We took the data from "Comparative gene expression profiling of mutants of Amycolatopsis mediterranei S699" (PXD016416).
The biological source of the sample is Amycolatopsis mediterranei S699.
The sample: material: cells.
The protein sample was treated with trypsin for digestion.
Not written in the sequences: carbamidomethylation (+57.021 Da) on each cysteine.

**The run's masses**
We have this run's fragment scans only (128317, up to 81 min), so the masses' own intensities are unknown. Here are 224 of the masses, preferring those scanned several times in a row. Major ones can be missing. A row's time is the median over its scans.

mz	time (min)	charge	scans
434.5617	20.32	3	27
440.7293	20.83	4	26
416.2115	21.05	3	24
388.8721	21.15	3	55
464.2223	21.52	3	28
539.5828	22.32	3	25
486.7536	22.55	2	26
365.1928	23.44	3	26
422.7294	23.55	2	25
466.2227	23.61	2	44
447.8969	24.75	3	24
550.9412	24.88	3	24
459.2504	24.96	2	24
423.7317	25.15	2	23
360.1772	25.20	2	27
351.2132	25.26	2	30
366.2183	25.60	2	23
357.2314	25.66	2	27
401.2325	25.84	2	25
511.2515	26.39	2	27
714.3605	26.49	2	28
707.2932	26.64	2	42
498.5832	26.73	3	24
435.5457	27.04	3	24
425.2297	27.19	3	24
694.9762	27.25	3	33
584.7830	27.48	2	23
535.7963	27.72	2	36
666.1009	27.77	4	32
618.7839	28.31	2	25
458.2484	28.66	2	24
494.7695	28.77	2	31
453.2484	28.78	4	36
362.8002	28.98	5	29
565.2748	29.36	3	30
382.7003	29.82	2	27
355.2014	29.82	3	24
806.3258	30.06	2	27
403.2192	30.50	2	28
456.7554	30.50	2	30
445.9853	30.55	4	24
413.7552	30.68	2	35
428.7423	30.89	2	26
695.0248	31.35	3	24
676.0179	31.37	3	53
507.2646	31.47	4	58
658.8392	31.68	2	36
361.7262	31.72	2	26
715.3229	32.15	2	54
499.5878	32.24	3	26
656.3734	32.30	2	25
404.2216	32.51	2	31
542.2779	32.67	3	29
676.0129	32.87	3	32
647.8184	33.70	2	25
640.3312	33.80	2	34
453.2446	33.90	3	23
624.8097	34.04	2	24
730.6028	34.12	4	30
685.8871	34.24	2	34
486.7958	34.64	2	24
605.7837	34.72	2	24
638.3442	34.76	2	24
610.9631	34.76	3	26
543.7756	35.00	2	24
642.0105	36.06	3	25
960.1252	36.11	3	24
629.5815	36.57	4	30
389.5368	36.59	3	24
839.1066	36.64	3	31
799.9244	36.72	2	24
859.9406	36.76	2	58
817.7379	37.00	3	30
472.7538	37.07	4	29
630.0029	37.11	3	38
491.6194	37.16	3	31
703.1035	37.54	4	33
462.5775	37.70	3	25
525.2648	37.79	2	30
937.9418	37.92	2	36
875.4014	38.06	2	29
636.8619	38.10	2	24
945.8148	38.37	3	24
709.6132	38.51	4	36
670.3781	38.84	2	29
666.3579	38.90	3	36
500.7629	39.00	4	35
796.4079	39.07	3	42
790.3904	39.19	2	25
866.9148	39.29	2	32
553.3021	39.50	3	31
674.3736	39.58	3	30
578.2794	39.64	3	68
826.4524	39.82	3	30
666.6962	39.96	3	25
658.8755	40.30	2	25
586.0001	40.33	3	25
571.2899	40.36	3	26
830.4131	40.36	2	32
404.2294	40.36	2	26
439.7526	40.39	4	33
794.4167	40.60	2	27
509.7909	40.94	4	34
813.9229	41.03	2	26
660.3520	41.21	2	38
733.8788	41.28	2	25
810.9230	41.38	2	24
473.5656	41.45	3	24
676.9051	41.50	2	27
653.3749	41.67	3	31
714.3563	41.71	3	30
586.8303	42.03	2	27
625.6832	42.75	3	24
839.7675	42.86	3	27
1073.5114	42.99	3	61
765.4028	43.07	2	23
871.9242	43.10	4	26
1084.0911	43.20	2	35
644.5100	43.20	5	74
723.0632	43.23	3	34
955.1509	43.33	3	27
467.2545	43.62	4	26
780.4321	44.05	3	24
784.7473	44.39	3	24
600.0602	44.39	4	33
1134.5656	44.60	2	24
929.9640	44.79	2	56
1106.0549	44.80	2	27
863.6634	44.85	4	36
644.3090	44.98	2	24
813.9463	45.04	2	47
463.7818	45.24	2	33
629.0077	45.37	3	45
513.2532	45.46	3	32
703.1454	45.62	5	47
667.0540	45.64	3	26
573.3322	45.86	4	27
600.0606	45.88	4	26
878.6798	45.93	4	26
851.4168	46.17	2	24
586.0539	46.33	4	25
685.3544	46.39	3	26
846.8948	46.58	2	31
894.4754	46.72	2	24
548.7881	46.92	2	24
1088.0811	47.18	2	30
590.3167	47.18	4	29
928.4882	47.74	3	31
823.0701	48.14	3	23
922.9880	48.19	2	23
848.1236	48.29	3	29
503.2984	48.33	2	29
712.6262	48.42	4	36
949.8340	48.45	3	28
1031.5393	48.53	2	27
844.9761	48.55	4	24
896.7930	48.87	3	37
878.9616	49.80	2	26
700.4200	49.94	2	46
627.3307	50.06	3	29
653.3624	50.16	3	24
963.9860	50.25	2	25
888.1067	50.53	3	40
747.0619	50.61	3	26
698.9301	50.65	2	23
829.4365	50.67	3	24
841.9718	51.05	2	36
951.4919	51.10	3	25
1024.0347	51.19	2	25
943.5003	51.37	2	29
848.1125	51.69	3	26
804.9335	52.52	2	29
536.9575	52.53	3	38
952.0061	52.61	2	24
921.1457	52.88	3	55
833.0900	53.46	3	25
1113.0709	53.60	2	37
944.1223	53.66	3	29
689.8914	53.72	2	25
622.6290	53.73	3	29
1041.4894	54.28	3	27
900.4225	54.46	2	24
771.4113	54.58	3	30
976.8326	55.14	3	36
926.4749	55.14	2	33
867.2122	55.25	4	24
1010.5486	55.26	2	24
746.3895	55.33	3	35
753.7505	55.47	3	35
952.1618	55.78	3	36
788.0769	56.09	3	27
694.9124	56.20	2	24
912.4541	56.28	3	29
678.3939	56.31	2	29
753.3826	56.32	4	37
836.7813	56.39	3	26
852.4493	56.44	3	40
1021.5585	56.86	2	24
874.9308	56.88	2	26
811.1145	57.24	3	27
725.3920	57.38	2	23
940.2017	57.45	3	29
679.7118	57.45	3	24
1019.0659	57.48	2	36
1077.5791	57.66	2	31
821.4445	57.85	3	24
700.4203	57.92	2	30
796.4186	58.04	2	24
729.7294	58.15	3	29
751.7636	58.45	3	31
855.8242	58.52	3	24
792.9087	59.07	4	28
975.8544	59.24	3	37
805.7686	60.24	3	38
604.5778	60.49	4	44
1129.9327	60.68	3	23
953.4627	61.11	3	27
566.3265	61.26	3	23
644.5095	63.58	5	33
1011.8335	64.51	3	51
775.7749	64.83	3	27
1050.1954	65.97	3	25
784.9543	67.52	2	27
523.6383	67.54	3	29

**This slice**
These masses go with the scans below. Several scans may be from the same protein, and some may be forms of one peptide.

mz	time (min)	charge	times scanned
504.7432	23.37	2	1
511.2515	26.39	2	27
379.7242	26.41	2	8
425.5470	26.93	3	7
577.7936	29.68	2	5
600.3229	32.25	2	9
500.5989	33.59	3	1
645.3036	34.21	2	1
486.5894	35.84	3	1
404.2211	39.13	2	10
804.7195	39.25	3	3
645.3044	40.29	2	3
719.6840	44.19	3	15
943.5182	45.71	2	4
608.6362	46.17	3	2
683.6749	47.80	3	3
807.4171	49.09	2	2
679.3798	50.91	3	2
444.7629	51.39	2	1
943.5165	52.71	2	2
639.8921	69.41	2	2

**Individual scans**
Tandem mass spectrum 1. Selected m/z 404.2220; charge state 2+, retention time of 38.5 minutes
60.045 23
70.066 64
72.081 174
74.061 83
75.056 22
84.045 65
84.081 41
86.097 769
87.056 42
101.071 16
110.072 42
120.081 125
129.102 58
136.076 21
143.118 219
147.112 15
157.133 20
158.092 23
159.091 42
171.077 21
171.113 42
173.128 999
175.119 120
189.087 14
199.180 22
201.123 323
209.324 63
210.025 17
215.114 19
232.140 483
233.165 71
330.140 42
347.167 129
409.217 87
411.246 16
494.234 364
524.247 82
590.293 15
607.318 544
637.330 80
Best candidate: SLLFDGR
Probability: 0.99
Source protein: UDP-N-acetylmuramoyl-L-alanyl-D-glutamate--2,6-diaminopimelate ligase (murE, A0A9R0UBK0)
Ion assignments: a1 (60.045); immonium L/I (86.097); immonium F (120.081); y1-NH3 (158.092); a2 (173.128); y1 (175.119); b2 (201.123); y2-NH3 (215.114); y2 (232.140); y3-NH3 (330.140); y3 (347.167); y4 (494.234); y5-NH3 (590.293); y5 (607.318)

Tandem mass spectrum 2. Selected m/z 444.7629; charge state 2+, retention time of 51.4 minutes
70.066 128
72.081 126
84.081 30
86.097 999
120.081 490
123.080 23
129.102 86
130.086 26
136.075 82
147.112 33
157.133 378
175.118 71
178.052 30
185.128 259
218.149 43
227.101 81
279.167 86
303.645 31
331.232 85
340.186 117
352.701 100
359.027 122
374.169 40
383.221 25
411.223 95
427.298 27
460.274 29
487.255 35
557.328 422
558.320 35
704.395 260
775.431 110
Best candidate: LAFPELAK
Probability: 0.99
Source protein: YCII-related domain-containing protein (RAM_45640, A0A9R0UE90)
Ion assignments: immonium P (70.066); immonium K-NH3 (84.081); immonium L/I (86.097); immonium F (120.081); y1-H2O (129.102); y1-NH3 (130.086); y1 (147.112); a2 (157.133); b2 (185.128); y2 (218.149); PE internal (227.101); y5 2+ (279.167); y3 (331.232); PEL internal (340.186); y6 2+ (352.701); FPE internal (374.169); PELA internal (411.223); y4 (460.274); FPEL internal (487.255); y5 (557.328); y6 (704.395); y7 (775.431)

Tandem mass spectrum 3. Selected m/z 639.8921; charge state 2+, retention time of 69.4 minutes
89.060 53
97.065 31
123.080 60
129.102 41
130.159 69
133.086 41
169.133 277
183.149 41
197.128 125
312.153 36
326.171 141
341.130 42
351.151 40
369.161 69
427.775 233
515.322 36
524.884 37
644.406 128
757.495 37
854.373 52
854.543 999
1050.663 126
Best candidate: IDPVPLATLLAR
Probability: 0.90
Source protein: UDP-N-acetylmuramoyl-L-alanyl-D-glutamate--2,6-diaminopimelate ligase (murE, A0A9R0UBK0)
Ion assignments: PV-CO internal (169.133); PV internal (197.128); DPV internal (312.153); b3 (326.171); y8 2+ (427.775); y6 (644.406); y7 (757.495); y8 (854.543); y10 (1050.663)

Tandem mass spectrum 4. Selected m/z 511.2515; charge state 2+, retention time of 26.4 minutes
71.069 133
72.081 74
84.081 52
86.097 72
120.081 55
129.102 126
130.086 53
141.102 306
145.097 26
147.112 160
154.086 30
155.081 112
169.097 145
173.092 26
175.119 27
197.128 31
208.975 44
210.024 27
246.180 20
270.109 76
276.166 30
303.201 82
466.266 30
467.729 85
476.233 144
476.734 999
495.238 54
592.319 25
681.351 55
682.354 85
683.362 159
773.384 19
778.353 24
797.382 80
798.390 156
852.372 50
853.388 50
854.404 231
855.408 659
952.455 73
Best candidate: no reliable match

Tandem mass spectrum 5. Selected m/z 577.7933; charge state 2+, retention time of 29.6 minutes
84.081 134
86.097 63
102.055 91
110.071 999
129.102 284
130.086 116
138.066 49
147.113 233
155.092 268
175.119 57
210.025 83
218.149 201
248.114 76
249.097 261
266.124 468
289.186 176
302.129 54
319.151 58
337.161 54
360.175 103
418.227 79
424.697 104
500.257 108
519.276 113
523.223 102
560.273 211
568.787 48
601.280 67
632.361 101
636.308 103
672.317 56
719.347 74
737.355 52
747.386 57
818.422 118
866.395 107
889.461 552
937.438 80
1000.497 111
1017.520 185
Best candidate: HQAADITEAAK
Probability: 0.99
Source protein: Sugar ABC transporter periplasmic protein (RAM_35490, A0A9R0P3D5)
Ion assignments: immonium K-NH3 (84.081); immonium L/I (86.097); immonium E (102.055); immonium H (110.071); y1-H2O (129.102); y1-NH3 (130.086); y1 (147.113); y2 (218.149); b2-H2O (248.114); b2-NH3 (249.097); b2 (266.124); y3 (289.186); b3-H2O (319.151); b3 (337.161); b7-H2O 2+ (360.175); y4 (418.227); b8-H2O 2+ (424.697); y10-H2O 2+ (500.257); y5 (519.276); b5 (523.223); precursor-H2O 2+ (568.787); y6 (632.361); b6 (636.308); b7-H2O (719.347); b7 (737.355); y7 (747.386); y8 (818.422); b8 (866.395); y9 (889.461); b9 (937.438); y10-NH3 (1000.497); y10 (1017.520)

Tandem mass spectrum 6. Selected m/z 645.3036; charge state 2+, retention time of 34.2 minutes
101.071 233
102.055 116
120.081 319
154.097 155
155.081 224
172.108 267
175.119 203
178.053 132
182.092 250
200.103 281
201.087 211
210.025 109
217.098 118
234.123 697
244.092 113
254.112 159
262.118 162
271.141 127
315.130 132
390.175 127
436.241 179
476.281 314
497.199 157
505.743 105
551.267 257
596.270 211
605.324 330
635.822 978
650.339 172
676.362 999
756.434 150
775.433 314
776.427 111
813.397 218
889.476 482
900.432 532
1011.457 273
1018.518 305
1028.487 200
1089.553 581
Best candidate: NFQSYVDTTSK
Probability: 0.99
Source protein: Sugar ABC transporter periplasmic protein (RAM_35490, A0A9R0P3D5)
Ion assignments: immonium Q (101.071); immonium F (120.081); a2 (234.123); b2 (262.118); b3 (390.175); y4 (436.241); y9-H2O 2+ (505.743); y5 (551.267); y6 (650.339); y7 (813.397); y8 (900.432); y9-NH3 (1011.457); y9 (1028.487)
Another precursor seems to contribute: QAAENVAESLTR, charge 2, m/z 644.83; its peaks: y1 (175.119); b2 (200.103); b3 (271.141); y4 (476.281); y5 (605.324); y6 (676.362); y7 (775.433); y8 (889.476); y9 (1018.518); y10 (1089.553)

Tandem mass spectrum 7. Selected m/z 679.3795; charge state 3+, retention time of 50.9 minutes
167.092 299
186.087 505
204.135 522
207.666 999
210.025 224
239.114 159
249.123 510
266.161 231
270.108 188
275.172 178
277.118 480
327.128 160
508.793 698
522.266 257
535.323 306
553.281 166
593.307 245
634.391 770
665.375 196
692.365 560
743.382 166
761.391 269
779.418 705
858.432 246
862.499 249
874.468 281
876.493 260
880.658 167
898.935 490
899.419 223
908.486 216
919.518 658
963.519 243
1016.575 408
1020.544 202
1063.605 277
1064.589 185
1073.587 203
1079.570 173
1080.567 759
Best candidate: EAIAHAVSLAGPGDIVFLAGK
Probability: 0.99
Source protein: UDP-N-acetylmuramoyl-L-alanyl-D-glutamate--2,6-diaminopimelate ligase (murE, A0A9R0UBK0)
Ion assignments: y2 (204.135); PGD internal (270.108); y3 (275.172); GPGD internal (327.128); y10 2+ (508.793); b5 (522.266); y5 (535.323); b6 (593.307); y6 (634.391); b7 (692.365); b8-H2O (761.391); b8 (779.418); y8 (862.499); b9-H2O (874.468); y9 (919.518); b10 (963.519); y10 (1016.575); b11 (1020.544); y11 (1073.587)

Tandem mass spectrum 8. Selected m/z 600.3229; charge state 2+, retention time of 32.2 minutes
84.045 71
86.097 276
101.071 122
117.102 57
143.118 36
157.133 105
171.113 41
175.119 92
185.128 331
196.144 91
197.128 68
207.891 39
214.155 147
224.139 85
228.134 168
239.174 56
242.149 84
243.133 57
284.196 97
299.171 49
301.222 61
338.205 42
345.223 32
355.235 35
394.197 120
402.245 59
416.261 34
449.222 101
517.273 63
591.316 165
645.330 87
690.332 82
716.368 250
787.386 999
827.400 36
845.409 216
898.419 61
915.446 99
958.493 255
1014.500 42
Best candidate: QLLEAQDVQR
Probability: 0.99
Source protein: Sugar ABC transporter periplasmic protein (RAM_35490, A0A9R0P3D5)
Ion assignments: immonium E-H2O (84.045); immonium L/I (86.097); a1 (101.071); y1 (175.119); a2 (214.155); b2-H2O (224.139); VQ internal (228.134); b2 (242.149); LE internal (243.133); b3-NH3 (338.205); b3 (355.235); y3 (402.245); y4 (517.273); precursor-H2O 2+ (591.316); y5 (645.330); y6 (716.368); y7-H2O (827.400); y7 (845.409); y8 (958.493)

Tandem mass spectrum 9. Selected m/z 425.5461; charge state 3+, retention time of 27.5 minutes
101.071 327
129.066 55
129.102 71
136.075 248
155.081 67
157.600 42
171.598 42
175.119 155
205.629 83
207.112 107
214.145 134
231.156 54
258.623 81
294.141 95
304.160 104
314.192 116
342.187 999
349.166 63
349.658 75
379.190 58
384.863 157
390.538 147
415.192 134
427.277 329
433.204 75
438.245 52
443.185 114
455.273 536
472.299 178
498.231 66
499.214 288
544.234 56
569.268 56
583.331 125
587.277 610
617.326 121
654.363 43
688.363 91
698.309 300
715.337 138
Best candidate: no reliable match

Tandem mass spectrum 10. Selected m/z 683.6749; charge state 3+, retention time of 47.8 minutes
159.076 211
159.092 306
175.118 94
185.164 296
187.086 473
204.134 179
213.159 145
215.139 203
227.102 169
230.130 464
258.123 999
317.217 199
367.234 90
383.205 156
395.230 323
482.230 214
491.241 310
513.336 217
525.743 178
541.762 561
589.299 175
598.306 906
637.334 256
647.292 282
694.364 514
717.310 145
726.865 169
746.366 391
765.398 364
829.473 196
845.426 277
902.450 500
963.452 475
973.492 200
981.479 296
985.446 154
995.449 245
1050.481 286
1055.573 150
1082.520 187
Best candidate: no peptide assigned

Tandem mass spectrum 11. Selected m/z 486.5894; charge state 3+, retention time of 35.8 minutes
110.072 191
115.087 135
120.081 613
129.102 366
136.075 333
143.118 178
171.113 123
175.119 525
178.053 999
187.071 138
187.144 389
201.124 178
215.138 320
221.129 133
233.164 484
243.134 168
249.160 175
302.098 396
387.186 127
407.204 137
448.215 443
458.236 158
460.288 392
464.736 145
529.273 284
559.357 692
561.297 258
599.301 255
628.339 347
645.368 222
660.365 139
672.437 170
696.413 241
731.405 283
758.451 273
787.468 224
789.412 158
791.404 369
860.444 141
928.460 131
Best candidate: IFPATHYVAGPER
Probability: 0.99
Source protein: UvrABC system protein B (uvrB, A0A9R0P1R4)
Ion assignments: immonium H (110.072); immonium F (120.081); immonium Y (136.075); y1 (175.119); a2 (233.164); PATH internal (407.204); y4 (458.236); y8 2+ (464.736); y5 (529.273); y11 2+ (599.301); y6 (628.339); y7 (791.404); y8 (928.460)
Another precursor seems to contribute: ADDIVTAIR, charge 2, m/z 487.27; its peaks: b2 (187.071); b3 (302.098); y4 (460.288); y5 (559.357); y6 (672.437); y7 (787.468)

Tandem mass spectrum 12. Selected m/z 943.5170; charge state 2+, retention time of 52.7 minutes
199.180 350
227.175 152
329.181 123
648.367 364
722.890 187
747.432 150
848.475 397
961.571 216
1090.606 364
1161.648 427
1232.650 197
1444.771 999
Best candidate: LIAGSPDAAELTVTGTTLR
Probability: 0.90
Source protein: UDP-N-acetylmuramoyl-L-alanyl-D-glutamate--2,6-diaminopimelate ligase (murE, A0A9R0UBK0)
Ion assignments: a2 (199.180); b2 (227.175); IAGS internal (329.181); y6 (648.367); y14 2+ (722.890); y7 (747.432); y8 (848.475); y9 (961.571); y10 (1090.606); y11 (1161.648); y14 (1444.771)

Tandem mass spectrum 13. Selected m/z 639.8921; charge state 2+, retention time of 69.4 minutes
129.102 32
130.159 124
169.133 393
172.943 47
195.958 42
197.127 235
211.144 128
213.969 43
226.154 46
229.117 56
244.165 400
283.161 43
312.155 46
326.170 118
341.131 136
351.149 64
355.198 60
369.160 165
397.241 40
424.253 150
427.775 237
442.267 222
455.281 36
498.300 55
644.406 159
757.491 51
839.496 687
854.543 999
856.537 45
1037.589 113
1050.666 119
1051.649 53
Same precursor as scan 3 and at about the same time. The peaks in common include scan 3's b3, y6, y7, y8, y8 2+ and y10.
Best candidate: IDPVPLATLLAR
Probability: 0.90
Source protein: UDP-N-acetylmuramoyl-L-alanyl-D-glutamate--2,6-diaminopimelate ligase (murE, A0A9R0UBK0)
Ion assignments: b2 (229.117); DPV internal (312.155); b3 (326.170); y8 2+ (427.775); y6 (644.406); y7 (757.491); y8 (854.543); y10 (1050.666)

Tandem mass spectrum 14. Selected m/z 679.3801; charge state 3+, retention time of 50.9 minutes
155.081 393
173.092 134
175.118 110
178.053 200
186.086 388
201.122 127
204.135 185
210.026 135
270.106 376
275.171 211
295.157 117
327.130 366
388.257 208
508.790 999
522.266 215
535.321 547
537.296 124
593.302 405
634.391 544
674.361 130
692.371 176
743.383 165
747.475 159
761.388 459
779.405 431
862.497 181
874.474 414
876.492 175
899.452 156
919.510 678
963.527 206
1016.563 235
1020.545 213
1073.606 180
The same precursor as scan 7 and at about the same time. Recurring here: scan 7's y3, y5, y6, y8, y9, y10, y10 2+ and y11.
Best candidate: EAIAHAVSLAGPGDIVFLAGK
Probability: 0.99
Source protein: UDP-N-acetylmuramoyl-L-alanyl-D-glutamate--2,6-diaminopimelate ligase (murE, A0A9R0UBK0)
Ion assignments: GP internal (155.081); a2 (173.092); SL internal (201.122); y2 (204.135); PGD internal (270.106); y3 (275.171); GPGD internal (327.130); y4 (388.257); y10 2+ (508.790); b5 (522.266); y5 (535.321); y11 2+ (537.296); b6 (593.302); y6 (634.391); b7-H2O (674.361); b7 (692.371); y7 (747.475); b8-H2O (761.388); b8 (779.405); y8 (862.497); b9-H2O (874.474); y9 (919.510); b10 (963.527); y10 (1016.563); b11 (1020.545); y11 (1073.606)

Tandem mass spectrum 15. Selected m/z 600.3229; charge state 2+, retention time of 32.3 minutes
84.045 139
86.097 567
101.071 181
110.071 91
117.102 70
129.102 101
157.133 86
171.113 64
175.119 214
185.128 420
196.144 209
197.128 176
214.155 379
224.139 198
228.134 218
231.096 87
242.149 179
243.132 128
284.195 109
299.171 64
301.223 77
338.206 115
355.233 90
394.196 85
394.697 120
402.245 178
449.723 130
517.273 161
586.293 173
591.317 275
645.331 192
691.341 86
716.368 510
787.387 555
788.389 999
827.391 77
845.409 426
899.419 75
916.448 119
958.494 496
Same precursor as scan 8 and at about the same time. Recurring here: scan 8's b3, y1, y3, y4, y5, y6, y7 and y8.
Best candidate: QLLEAQDVQR
Probability: 0.99
Source protein: Sugar ABC transporter periplasmic protein (RAM_35490, A0A9R0P3D5)
Ion assignments: immonium E-H2O (84.045); immonium L/I (86.097); a1 (101.071); y1 (175.119); a2 (214.155); b2-H2O (224.139); VQ internal (228.134); b2 (242.149); LE internal (243.132); b3-NH3 (338.206); b3 (355.233); y3 (402.245); y4 (517.273); precursor-H2O 2+ (591.317); y5 (645.331); y6 (716.368); y7 (845.409); y8 (958.494)

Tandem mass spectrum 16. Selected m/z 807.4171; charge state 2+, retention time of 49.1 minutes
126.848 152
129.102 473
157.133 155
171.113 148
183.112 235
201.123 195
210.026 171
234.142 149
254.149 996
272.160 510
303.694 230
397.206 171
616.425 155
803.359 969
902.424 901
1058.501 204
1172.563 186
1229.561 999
Best candidate: ISALGNGVVGYADYSK
Probability: 0.90
Source protein: Sugar ABC transporter periplasmic protein (RAM_35490, A0A9R0P3D5)
Ion assignments: y1-H2O (129.102); LG internal (171.113); b2-H2O (183.112); b2 (201.123); y2 (234.142); b3-H2O (254.149); b3 (272.160); y3 (397.206); y7 (803.359); y8 (902.424); y10 (1058.501); y11 (1172.563); y12 (1229.561)

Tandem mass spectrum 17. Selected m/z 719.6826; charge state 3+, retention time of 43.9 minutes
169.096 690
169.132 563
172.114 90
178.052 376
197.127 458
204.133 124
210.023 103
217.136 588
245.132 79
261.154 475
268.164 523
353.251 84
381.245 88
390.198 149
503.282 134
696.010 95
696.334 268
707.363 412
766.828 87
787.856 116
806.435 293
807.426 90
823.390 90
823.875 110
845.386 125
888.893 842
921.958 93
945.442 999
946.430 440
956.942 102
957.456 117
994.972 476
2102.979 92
Best candidate: unassigned

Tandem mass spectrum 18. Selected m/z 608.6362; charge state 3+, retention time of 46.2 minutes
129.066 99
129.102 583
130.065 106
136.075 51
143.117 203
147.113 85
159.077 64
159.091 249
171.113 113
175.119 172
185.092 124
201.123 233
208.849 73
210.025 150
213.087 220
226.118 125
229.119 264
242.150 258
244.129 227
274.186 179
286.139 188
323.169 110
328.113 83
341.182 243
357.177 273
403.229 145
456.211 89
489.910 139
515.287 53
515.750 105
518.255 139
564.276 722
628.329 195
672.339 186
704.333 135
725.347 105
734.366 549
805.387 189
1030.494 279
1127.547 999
Best candidate: AGLDPDKPPQTWDEVR
Probability: 0.99
Source protein: Sugar ABC transporter periplasmic protein (RAM_35490, A0A9R0P3D5)
Ion assignments: b2 (129.066); GL-CO internal (143.117); immonium W (159.091); GL internal (171.113); y1 (175.119); DP-CO internal (185.092); LD-CO internal (201.123); DP internal (213.087); PQ internal (226.118); LD internal (229.119); b3 (242.150); DK internal (244.129); y2 (274.186); GLD internal (286.139); PPQ internal (323.169); DPD internal (328.113); PDK internal (341.182); b4 (357.177); y3 (403.229); DPDK internal (456.211); y8 2+ (515.750); y4 (518.255); y9 2+ (564.276); y10 2+ (628.329); y5 (704.333); y12 2+ (734.366); y6 (805.387); y8 (1030.494); y9 (1127.547)

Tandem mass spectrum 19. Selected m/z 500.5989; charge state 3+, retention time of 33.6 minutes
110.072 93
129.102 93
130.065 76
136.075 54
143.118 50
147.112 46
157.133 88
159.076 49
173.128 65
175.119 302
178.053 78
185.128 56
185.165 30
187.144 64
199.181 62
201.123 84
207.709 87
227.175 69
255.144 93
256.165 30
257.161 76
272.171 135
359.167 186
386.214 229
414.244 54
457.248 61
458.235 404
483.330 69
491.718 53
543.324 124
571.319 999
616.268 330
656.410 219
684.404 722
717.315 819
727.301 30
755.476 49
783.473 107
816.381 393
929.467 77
Best candidate: RSDVLIVTDDNPR
Probability: 0.99
Source protein: UDP-N-acetylmuramoyl-L-alanyl-D-glutamate--2,6-diaminopimelate ligase (murE, A0A9R0UBK0)
Ion assignments: VT-CO internal (173.128); y1 (175.119); LI-CO internal (199.181); VT internal (201.123); LI internal (227.175); y2-NH3 (255.144); y2 (272.171); b3 (359.167); y3 (386.214); b4 (458.235); a5 (543.324); b5 (571.319); y5 (616.268); a6 (656.410); b6 (684.404); y6 (717.315); a7 (755.476); b7 (783.473); y7 (816.381); y8 (929.467)

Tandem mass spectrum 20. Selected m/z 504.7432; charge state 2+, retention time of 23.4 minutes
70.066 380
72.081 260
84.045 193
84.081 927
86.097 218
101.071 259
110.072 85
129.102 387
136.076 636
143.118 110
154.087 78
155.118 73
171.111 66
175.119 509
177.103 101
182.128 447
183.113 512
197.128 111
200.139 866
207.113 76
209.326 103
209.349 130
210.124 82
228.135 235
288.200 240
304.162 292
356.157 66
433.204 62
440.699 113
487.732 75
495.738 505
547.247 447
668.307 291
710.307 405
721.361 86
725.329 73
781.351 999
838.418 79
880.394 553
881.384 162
Best candidate: QVAYNEER
Probability: 0.99
Source protein: UvrABC system protein B (uvrB, A0A9R0P1R4)
Ion assignments: immonium V (72.081); immonium E-H2O (84.045); a1 (101.071); immonium Y (136.076); VA-CO internal (143.118); VA internal (171.111); y1 (175.119); a2 (200.139); b2-H2O (210.124); b2 (228.135); y2 (304.162); y3 (433.204); precursor-H2O 2+ (495.738); y4 (547.247); y5 (710.307); y6 (781.351)

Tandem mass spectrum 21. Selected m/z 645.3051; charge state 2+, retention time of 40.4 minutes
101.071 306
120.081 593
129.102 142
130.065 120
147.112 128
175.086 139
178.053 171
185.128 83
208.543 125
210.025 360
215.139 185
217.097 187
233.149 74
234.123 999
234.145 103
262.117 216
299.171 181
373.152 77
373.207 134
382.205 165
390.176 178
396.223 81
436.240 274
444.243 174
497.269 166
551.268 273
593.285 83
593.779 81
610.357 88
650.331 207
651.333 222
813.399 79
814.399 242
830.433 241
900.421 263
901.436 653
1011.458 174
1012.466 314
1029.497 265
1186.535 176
The same precursor as scan 6, but 6 min later. Recurring here: that scan's b2, b3, y4, y5, y6, y7 and y8.
Best candidate: NFQSYVDTTSK
Probability: 0.99
Source protein: Sugar ABC transporter periplasmic protein (RAM_35490, A0A9R0P3D5)
Ion assignments: immonium Q (101.071); immonium F (120.081); y1-H2O (129.102); y1 (147.112); a2 (234.123); y2 (234.145); b2 (262.117); b3-NH3 (373.152); b3 (390.176); y4 (436.240); y5 (551.268); y6 (650.331); y7 (813.399); y8 (900.421); y9-NH3 (1011.458)

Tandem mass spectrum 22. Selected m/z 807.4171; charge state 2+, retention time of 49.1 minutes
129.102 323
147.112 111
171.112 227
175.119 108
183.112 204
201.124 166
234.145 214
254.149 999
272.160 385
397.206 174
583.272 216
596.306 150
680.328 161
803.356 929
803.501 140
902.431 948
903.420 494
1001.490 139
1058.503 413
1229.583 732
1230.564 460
The same precursor as scan 16 and at about the same time. Shared peaks include scan 16's b2, b3, y2, y3, y7, y8, y10 and y12.
Best candidate: ISALGNGVVGYADYSK
Probability: 0.90
Source protein: Sugar ABC transporter periplasmic protein (RAM_35490, A0A9R0P3D5)
Ion assignments: y1-H2O (129.102); y1 (147.112); LG internal (171.112); b2-H2O (183.112); b2 (201.124); y2 (234.145); b3-H2O (254.149); b3 (272.160); y3 (397.206); y5 (583.272); b7-NH3 (596.306); y7 (803.356); y8 (902.431); y9 (1001.490); y10 (1058.503); y12 (1229.583)

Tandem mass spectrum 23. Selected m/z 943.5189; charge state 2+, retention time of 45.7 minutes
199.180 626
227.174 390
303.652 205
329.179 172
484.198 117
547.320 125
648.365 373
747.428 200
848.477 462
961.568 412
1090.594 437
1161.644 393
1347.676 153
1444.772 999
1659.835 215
The same precursor as scan 12, but 7 min earlier. Shared peaks include scan 12's b2, y6, y7, y8, y9, y10, y11 and y14.
Best candidate: LIAGSPDAAELTVTGTTLR
Probability: 0.99
Source protein: UDP-N-acetylmuramoyl-L-alanyl-D-glutamate--2,6-diaminopimelate ligase (murE, A0A9R0UBK0)
Ion assignments: a2 (199.180); b2 (227.174); IAGS internal (329.179); PDAAE internal (484.198); y5 (547.320); y6 (648.365); y7 (747.428); y8 (848.477); y9 (961.568); y10 (1090.594); y11 (1161.644); y14 (1444.772); y17 (1659.835)

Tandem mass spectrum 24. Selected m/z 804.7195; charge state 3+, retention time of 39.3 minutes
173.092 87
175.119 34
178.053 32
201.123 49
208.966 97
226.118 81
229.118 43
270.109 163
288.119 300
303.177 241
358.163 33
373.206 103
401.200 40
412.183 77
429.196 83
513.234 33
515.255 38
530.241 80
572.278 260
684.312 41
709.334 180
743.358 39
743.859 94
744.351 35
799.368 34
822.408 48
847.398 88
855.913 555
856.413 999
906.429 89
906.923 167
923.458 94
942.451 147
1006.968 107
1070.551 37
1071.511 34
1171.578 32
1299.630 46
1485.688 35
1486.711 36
Best candidate: ATDLEATPQGEQTFTLHGPDGAR
Probability: 0.99
Source protein: UDP-N-acetylmuramoyl-L-alanyl-D-glutamate--2,6-diaminopimelate ligase (murE, A0A9R0UBK0)
Ion assignments: b2 (173.092); y1 (175.119); DL-CO internal (201.123); PQ internal (226.118); DL internal (229.118); b3-H2O (270.109); b3 (288.119); y3 (303.177); a4 (373.206); b4 (401.200); PQGE internal (412.183); DLEA internal (429.196); y5 (515.255); b5 (530.241); y6 (572.278); b7-H2O (684.312); y7 (709.334); y14 2+ (743.358); b8 (799.368); y8 (822.408); y16-NH3 2+ (847.398); y16 2+ (855.913); y16 2+ iso1 (856.413); y17 2+ (906.429); y9 (923.458); y10 (1070.551); y11 (1171.578); y12 (1299.630); y14 (1485.688)

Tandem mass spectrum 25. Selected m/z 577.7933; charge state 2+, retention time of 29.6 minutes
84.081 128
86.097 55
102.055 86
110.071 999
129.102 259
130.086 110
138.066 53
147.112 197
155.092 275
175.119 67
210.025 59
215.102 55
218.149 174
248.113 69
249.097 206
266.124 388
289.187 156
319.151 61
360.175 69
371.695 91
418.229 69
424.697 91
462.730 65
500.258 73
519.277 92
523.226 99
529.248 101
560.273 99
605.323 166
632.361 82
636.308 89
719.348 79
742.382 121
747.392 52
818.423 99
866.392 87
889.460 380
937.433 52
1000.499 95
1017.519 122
Same precursor as scan 5 and at about the same time. The peaks in common include scan 5's y3, y4, y5, y6, y7, y8, y9 and y10.
Best candidate: HQAADITEAAK
Probability: 0.99
Source protein: Sugar ABC transporter periplasmic protein (RAM_35490, A0A9R0P3D5)
Ion assignments: immonium K-NH3 (84.081); immonium L/I (86.097); immonium E (102.055); immonium H (110.071); y1-H2O (129.102); y1-NH3 (130.086); y1 (147.112); y2 (218.149); b2-H2O (248.113); b2-NH3 (249.097); b2 (266.124); y3 (289.187); b3-H2O (319.151); b7-H2O 2+ (360.175); y4 (418.229); b8-H2O 2+ (424.697); y10-H2O 2+ (500.258); y5 (519.277); b5 (523.226); y6 (632.361); b6 (636.308); b7-H2O (719.348); y7 (747.392); y8 (818.423); b8 (866.392); y9 (889.460); b9 (937.433); y10-NH3 (1000.499); y10 (1017.519)

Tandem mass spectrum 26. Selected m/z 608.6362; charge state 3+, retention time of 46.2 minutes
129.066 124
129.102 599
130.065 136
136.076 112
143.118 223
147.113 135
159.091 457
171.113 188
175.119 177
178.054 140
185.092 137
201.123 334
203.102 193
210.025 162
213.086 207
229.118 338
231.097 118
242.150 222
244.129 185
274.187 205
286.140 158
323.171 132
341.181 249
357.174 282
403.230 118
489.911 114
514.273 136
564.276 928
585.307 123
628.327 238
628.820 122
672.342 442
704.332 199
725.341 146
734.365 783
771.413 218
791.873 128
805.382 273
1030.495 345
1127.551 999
The same precursor as scan 18 and at about the same time. The peaks in common include that scan's y3, y5, y6, y8, y9, y9 2+, y10 2+ and y12 2+.
Best candidate: AGLDPDKPPQTWDEVR
Probability: 0.99
Source protein: Sugar ABC transporter periplasmic protein (RAM_35490, A0A9R0P3D5)
Ion assignments: b2 (129.066); GL-CO internal (143.118); immonium W (159.091); GL internal (171.113); y1 (175.119); DP-CO internal (185.092); LD-CO internal (201.123); DP internal (213.086); LD internal (229.118); b3 (242.150); DK internal (244.129); y2 (274.187); GLD internal (286.140); PPQ internal (323.171); PDK internal (341.181); b4 (357.174); y3 (403.230); y9 2+ (564.276); y10 2+ (628.327); y5 (704.332); y12 2+ (734.365); y13 2+ (791.873); y6 (805.382); y8 (1030.495); y9 (1127.551)

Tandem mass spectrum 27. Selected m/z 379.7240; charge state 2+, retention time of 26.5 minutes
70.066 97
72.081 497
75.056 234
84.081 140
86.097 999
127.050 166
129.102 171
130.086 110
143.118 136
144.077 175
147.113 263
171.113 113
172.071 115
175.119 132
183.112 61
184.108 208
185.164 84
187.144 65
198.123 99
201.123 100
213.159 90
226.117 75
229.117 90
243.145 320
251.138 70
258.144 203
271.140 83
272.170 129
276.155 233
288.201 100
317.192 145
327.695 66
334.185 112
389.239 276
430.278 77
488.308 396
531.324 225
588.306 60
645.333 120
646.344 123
Best candidate: AIQGIEK
Probability: 0.25
Source protein: UvrABC system protein B (uvrB, A0A9R0P1R4), if the peptide is right
Ion assignments: immonium K-NH3 (84.081); immonium L/I (86.097); y1-H2O (129.102); y1-NH3 (130.086); y1 (147.113); y2-H2O (258.144); y2 (276.155); y3 (389.239)

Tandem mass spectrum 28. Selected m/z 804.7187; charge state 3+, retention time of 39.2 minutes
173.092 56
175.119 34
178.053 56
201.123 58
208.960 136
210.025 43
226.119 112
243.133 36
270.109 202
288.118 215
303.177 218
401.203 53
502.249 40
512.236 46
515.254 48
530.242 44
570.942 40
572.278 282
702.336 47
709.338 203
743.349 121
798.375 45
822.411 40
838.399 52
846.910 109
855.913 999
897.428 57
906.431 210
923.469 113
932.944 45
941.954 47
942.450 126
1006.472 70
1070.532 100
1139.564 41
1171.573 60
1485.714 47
Same precursor as scan 24 and at about the same time. Shared peaks include scan 24's y8, y9, y10, y11, y14, y14 2+, y16 2+ and y17 2+.
Best candidate: ATDLEATPQGEQTFTLHGPDGAR
Probability: 0.99
Source protein: UDP-N-acetylmuramoyl-L-alanyl-D-glutamate--2,6-diaminopimelate ligase (murE, A0A9R0UBK0)
Ion assignments: b2 (173.092); y1 (175.119); PQ internal (226.119); LE internal (243.133); b3-H2O (270.109); b3 (288.118); y3 (303.177); b4 (401.203); a5 (502.249); b5-H2O (512.236); y5 (515.254); b5 (530.242); y6 (572.278); b7 (702.336); y7 (709.338); y14 2+ (743.349); y15-H2O 2+ (798.375); y8 (822.411); y16-H2O 2+ (846.910); y16 2+ (855.913); y17-H2O 2+ (897.428); y17 2+ (906.431); y9 (923.469); y18-H2O 2+ (932.944); y18 2+ (941.954); y19 2+ (1006.472); y10 (1070.532); y11 (1171.573); y14 (1485.714)

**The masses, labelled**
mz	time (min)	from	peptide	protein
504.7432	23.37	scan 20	QVAYNEER	uvrB
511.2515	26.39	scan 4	unknown	-
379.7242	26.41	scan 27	AIQGIEK (only a guess)	uvrB, if the peptide is right
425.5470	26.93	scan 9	unknown	-
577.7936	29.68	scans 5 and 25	HQAADITEAAK	Sugar ABC transporter periplasmic protein (A0A9R0P3D5)
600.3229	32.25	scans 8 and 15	QLLEAQDVQR	Sugar ABC transporter periplasmic protein (A0A9R0P3D5)
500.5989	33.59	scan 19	RSDVLIVTDDNPR	murE
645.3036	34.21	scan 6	NFQSYVDTTSK	Sugar ABC transporter periplasmic protein (A0A9R0P3D5)
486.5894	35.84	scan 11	IFPATHYVAGPER	uvrB
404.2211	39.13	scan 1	SLLFDGR	murE
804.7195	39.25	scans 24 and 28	ATDLEATPQGEQTFTLHGPDGAR	murE
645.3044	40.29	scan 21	NFQSYVDTTSK	Sugar ABC transporter periplasmic protein (A0A9R0P3D5)
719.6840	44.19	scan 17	unknown	-
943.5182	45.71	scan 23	LIAGSPDAAELTVTGTTLR	murE
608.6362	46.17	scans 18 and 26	AGLDPDKPPQTWDEVR	Sugar ABC transporter periplasmic protein (A0A9R0P3D5)
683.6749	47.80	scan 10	unknown	-
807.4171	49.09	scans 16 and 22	ISALGNGVVGYADYSK	Sugar ABC transporter periplasmic protein (A0A9R0P3D5)
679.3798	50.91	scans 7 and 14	EAIAHAVSLAGPGDIVFLAGK	murE
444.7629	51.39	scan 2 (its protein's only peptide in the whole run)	LAFPELAK	YCII-related domain-containing protein (A0A9R0UE90) (rests on one peptide)
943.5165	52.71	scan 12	LIAGSPDAAELTVTGTTLR	murE
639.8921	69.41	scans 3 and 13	IDPVPLATLLAR	murE

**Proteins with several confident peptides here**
- Scans 1, 3, 7, 12, 13, 14, 19, 23, 24 and 28: 6 peptides of UDP-N-acetylmuramoyl-L-alanyl-D-glutamate--2,6-diaminopimelate ligase (murE, A0A9R0UBK0). These scans cover residues 13-24, 29-47, 243-249, 285-307, 415-427 and 461-481 of its 514 residues.
- Scans 5, 6, 8, 15, 16, 18, 21, 22, 25 and 26: 5 peptides of Sugar ABC transporter periplasmic protein (RAM_35490, A0A9R0P3D5). These scans cover residues 115-125, 170-185, 191-206, 263-272 and 396-406 of its 457 residues.
- Scans 11 and 20: 2 peptides of UvrABC system protein B (uvrB, A0A9R0P1R4). These scans cover residues 265-277 and 597-604 of its 718 residues. Scan 27 may belong here too.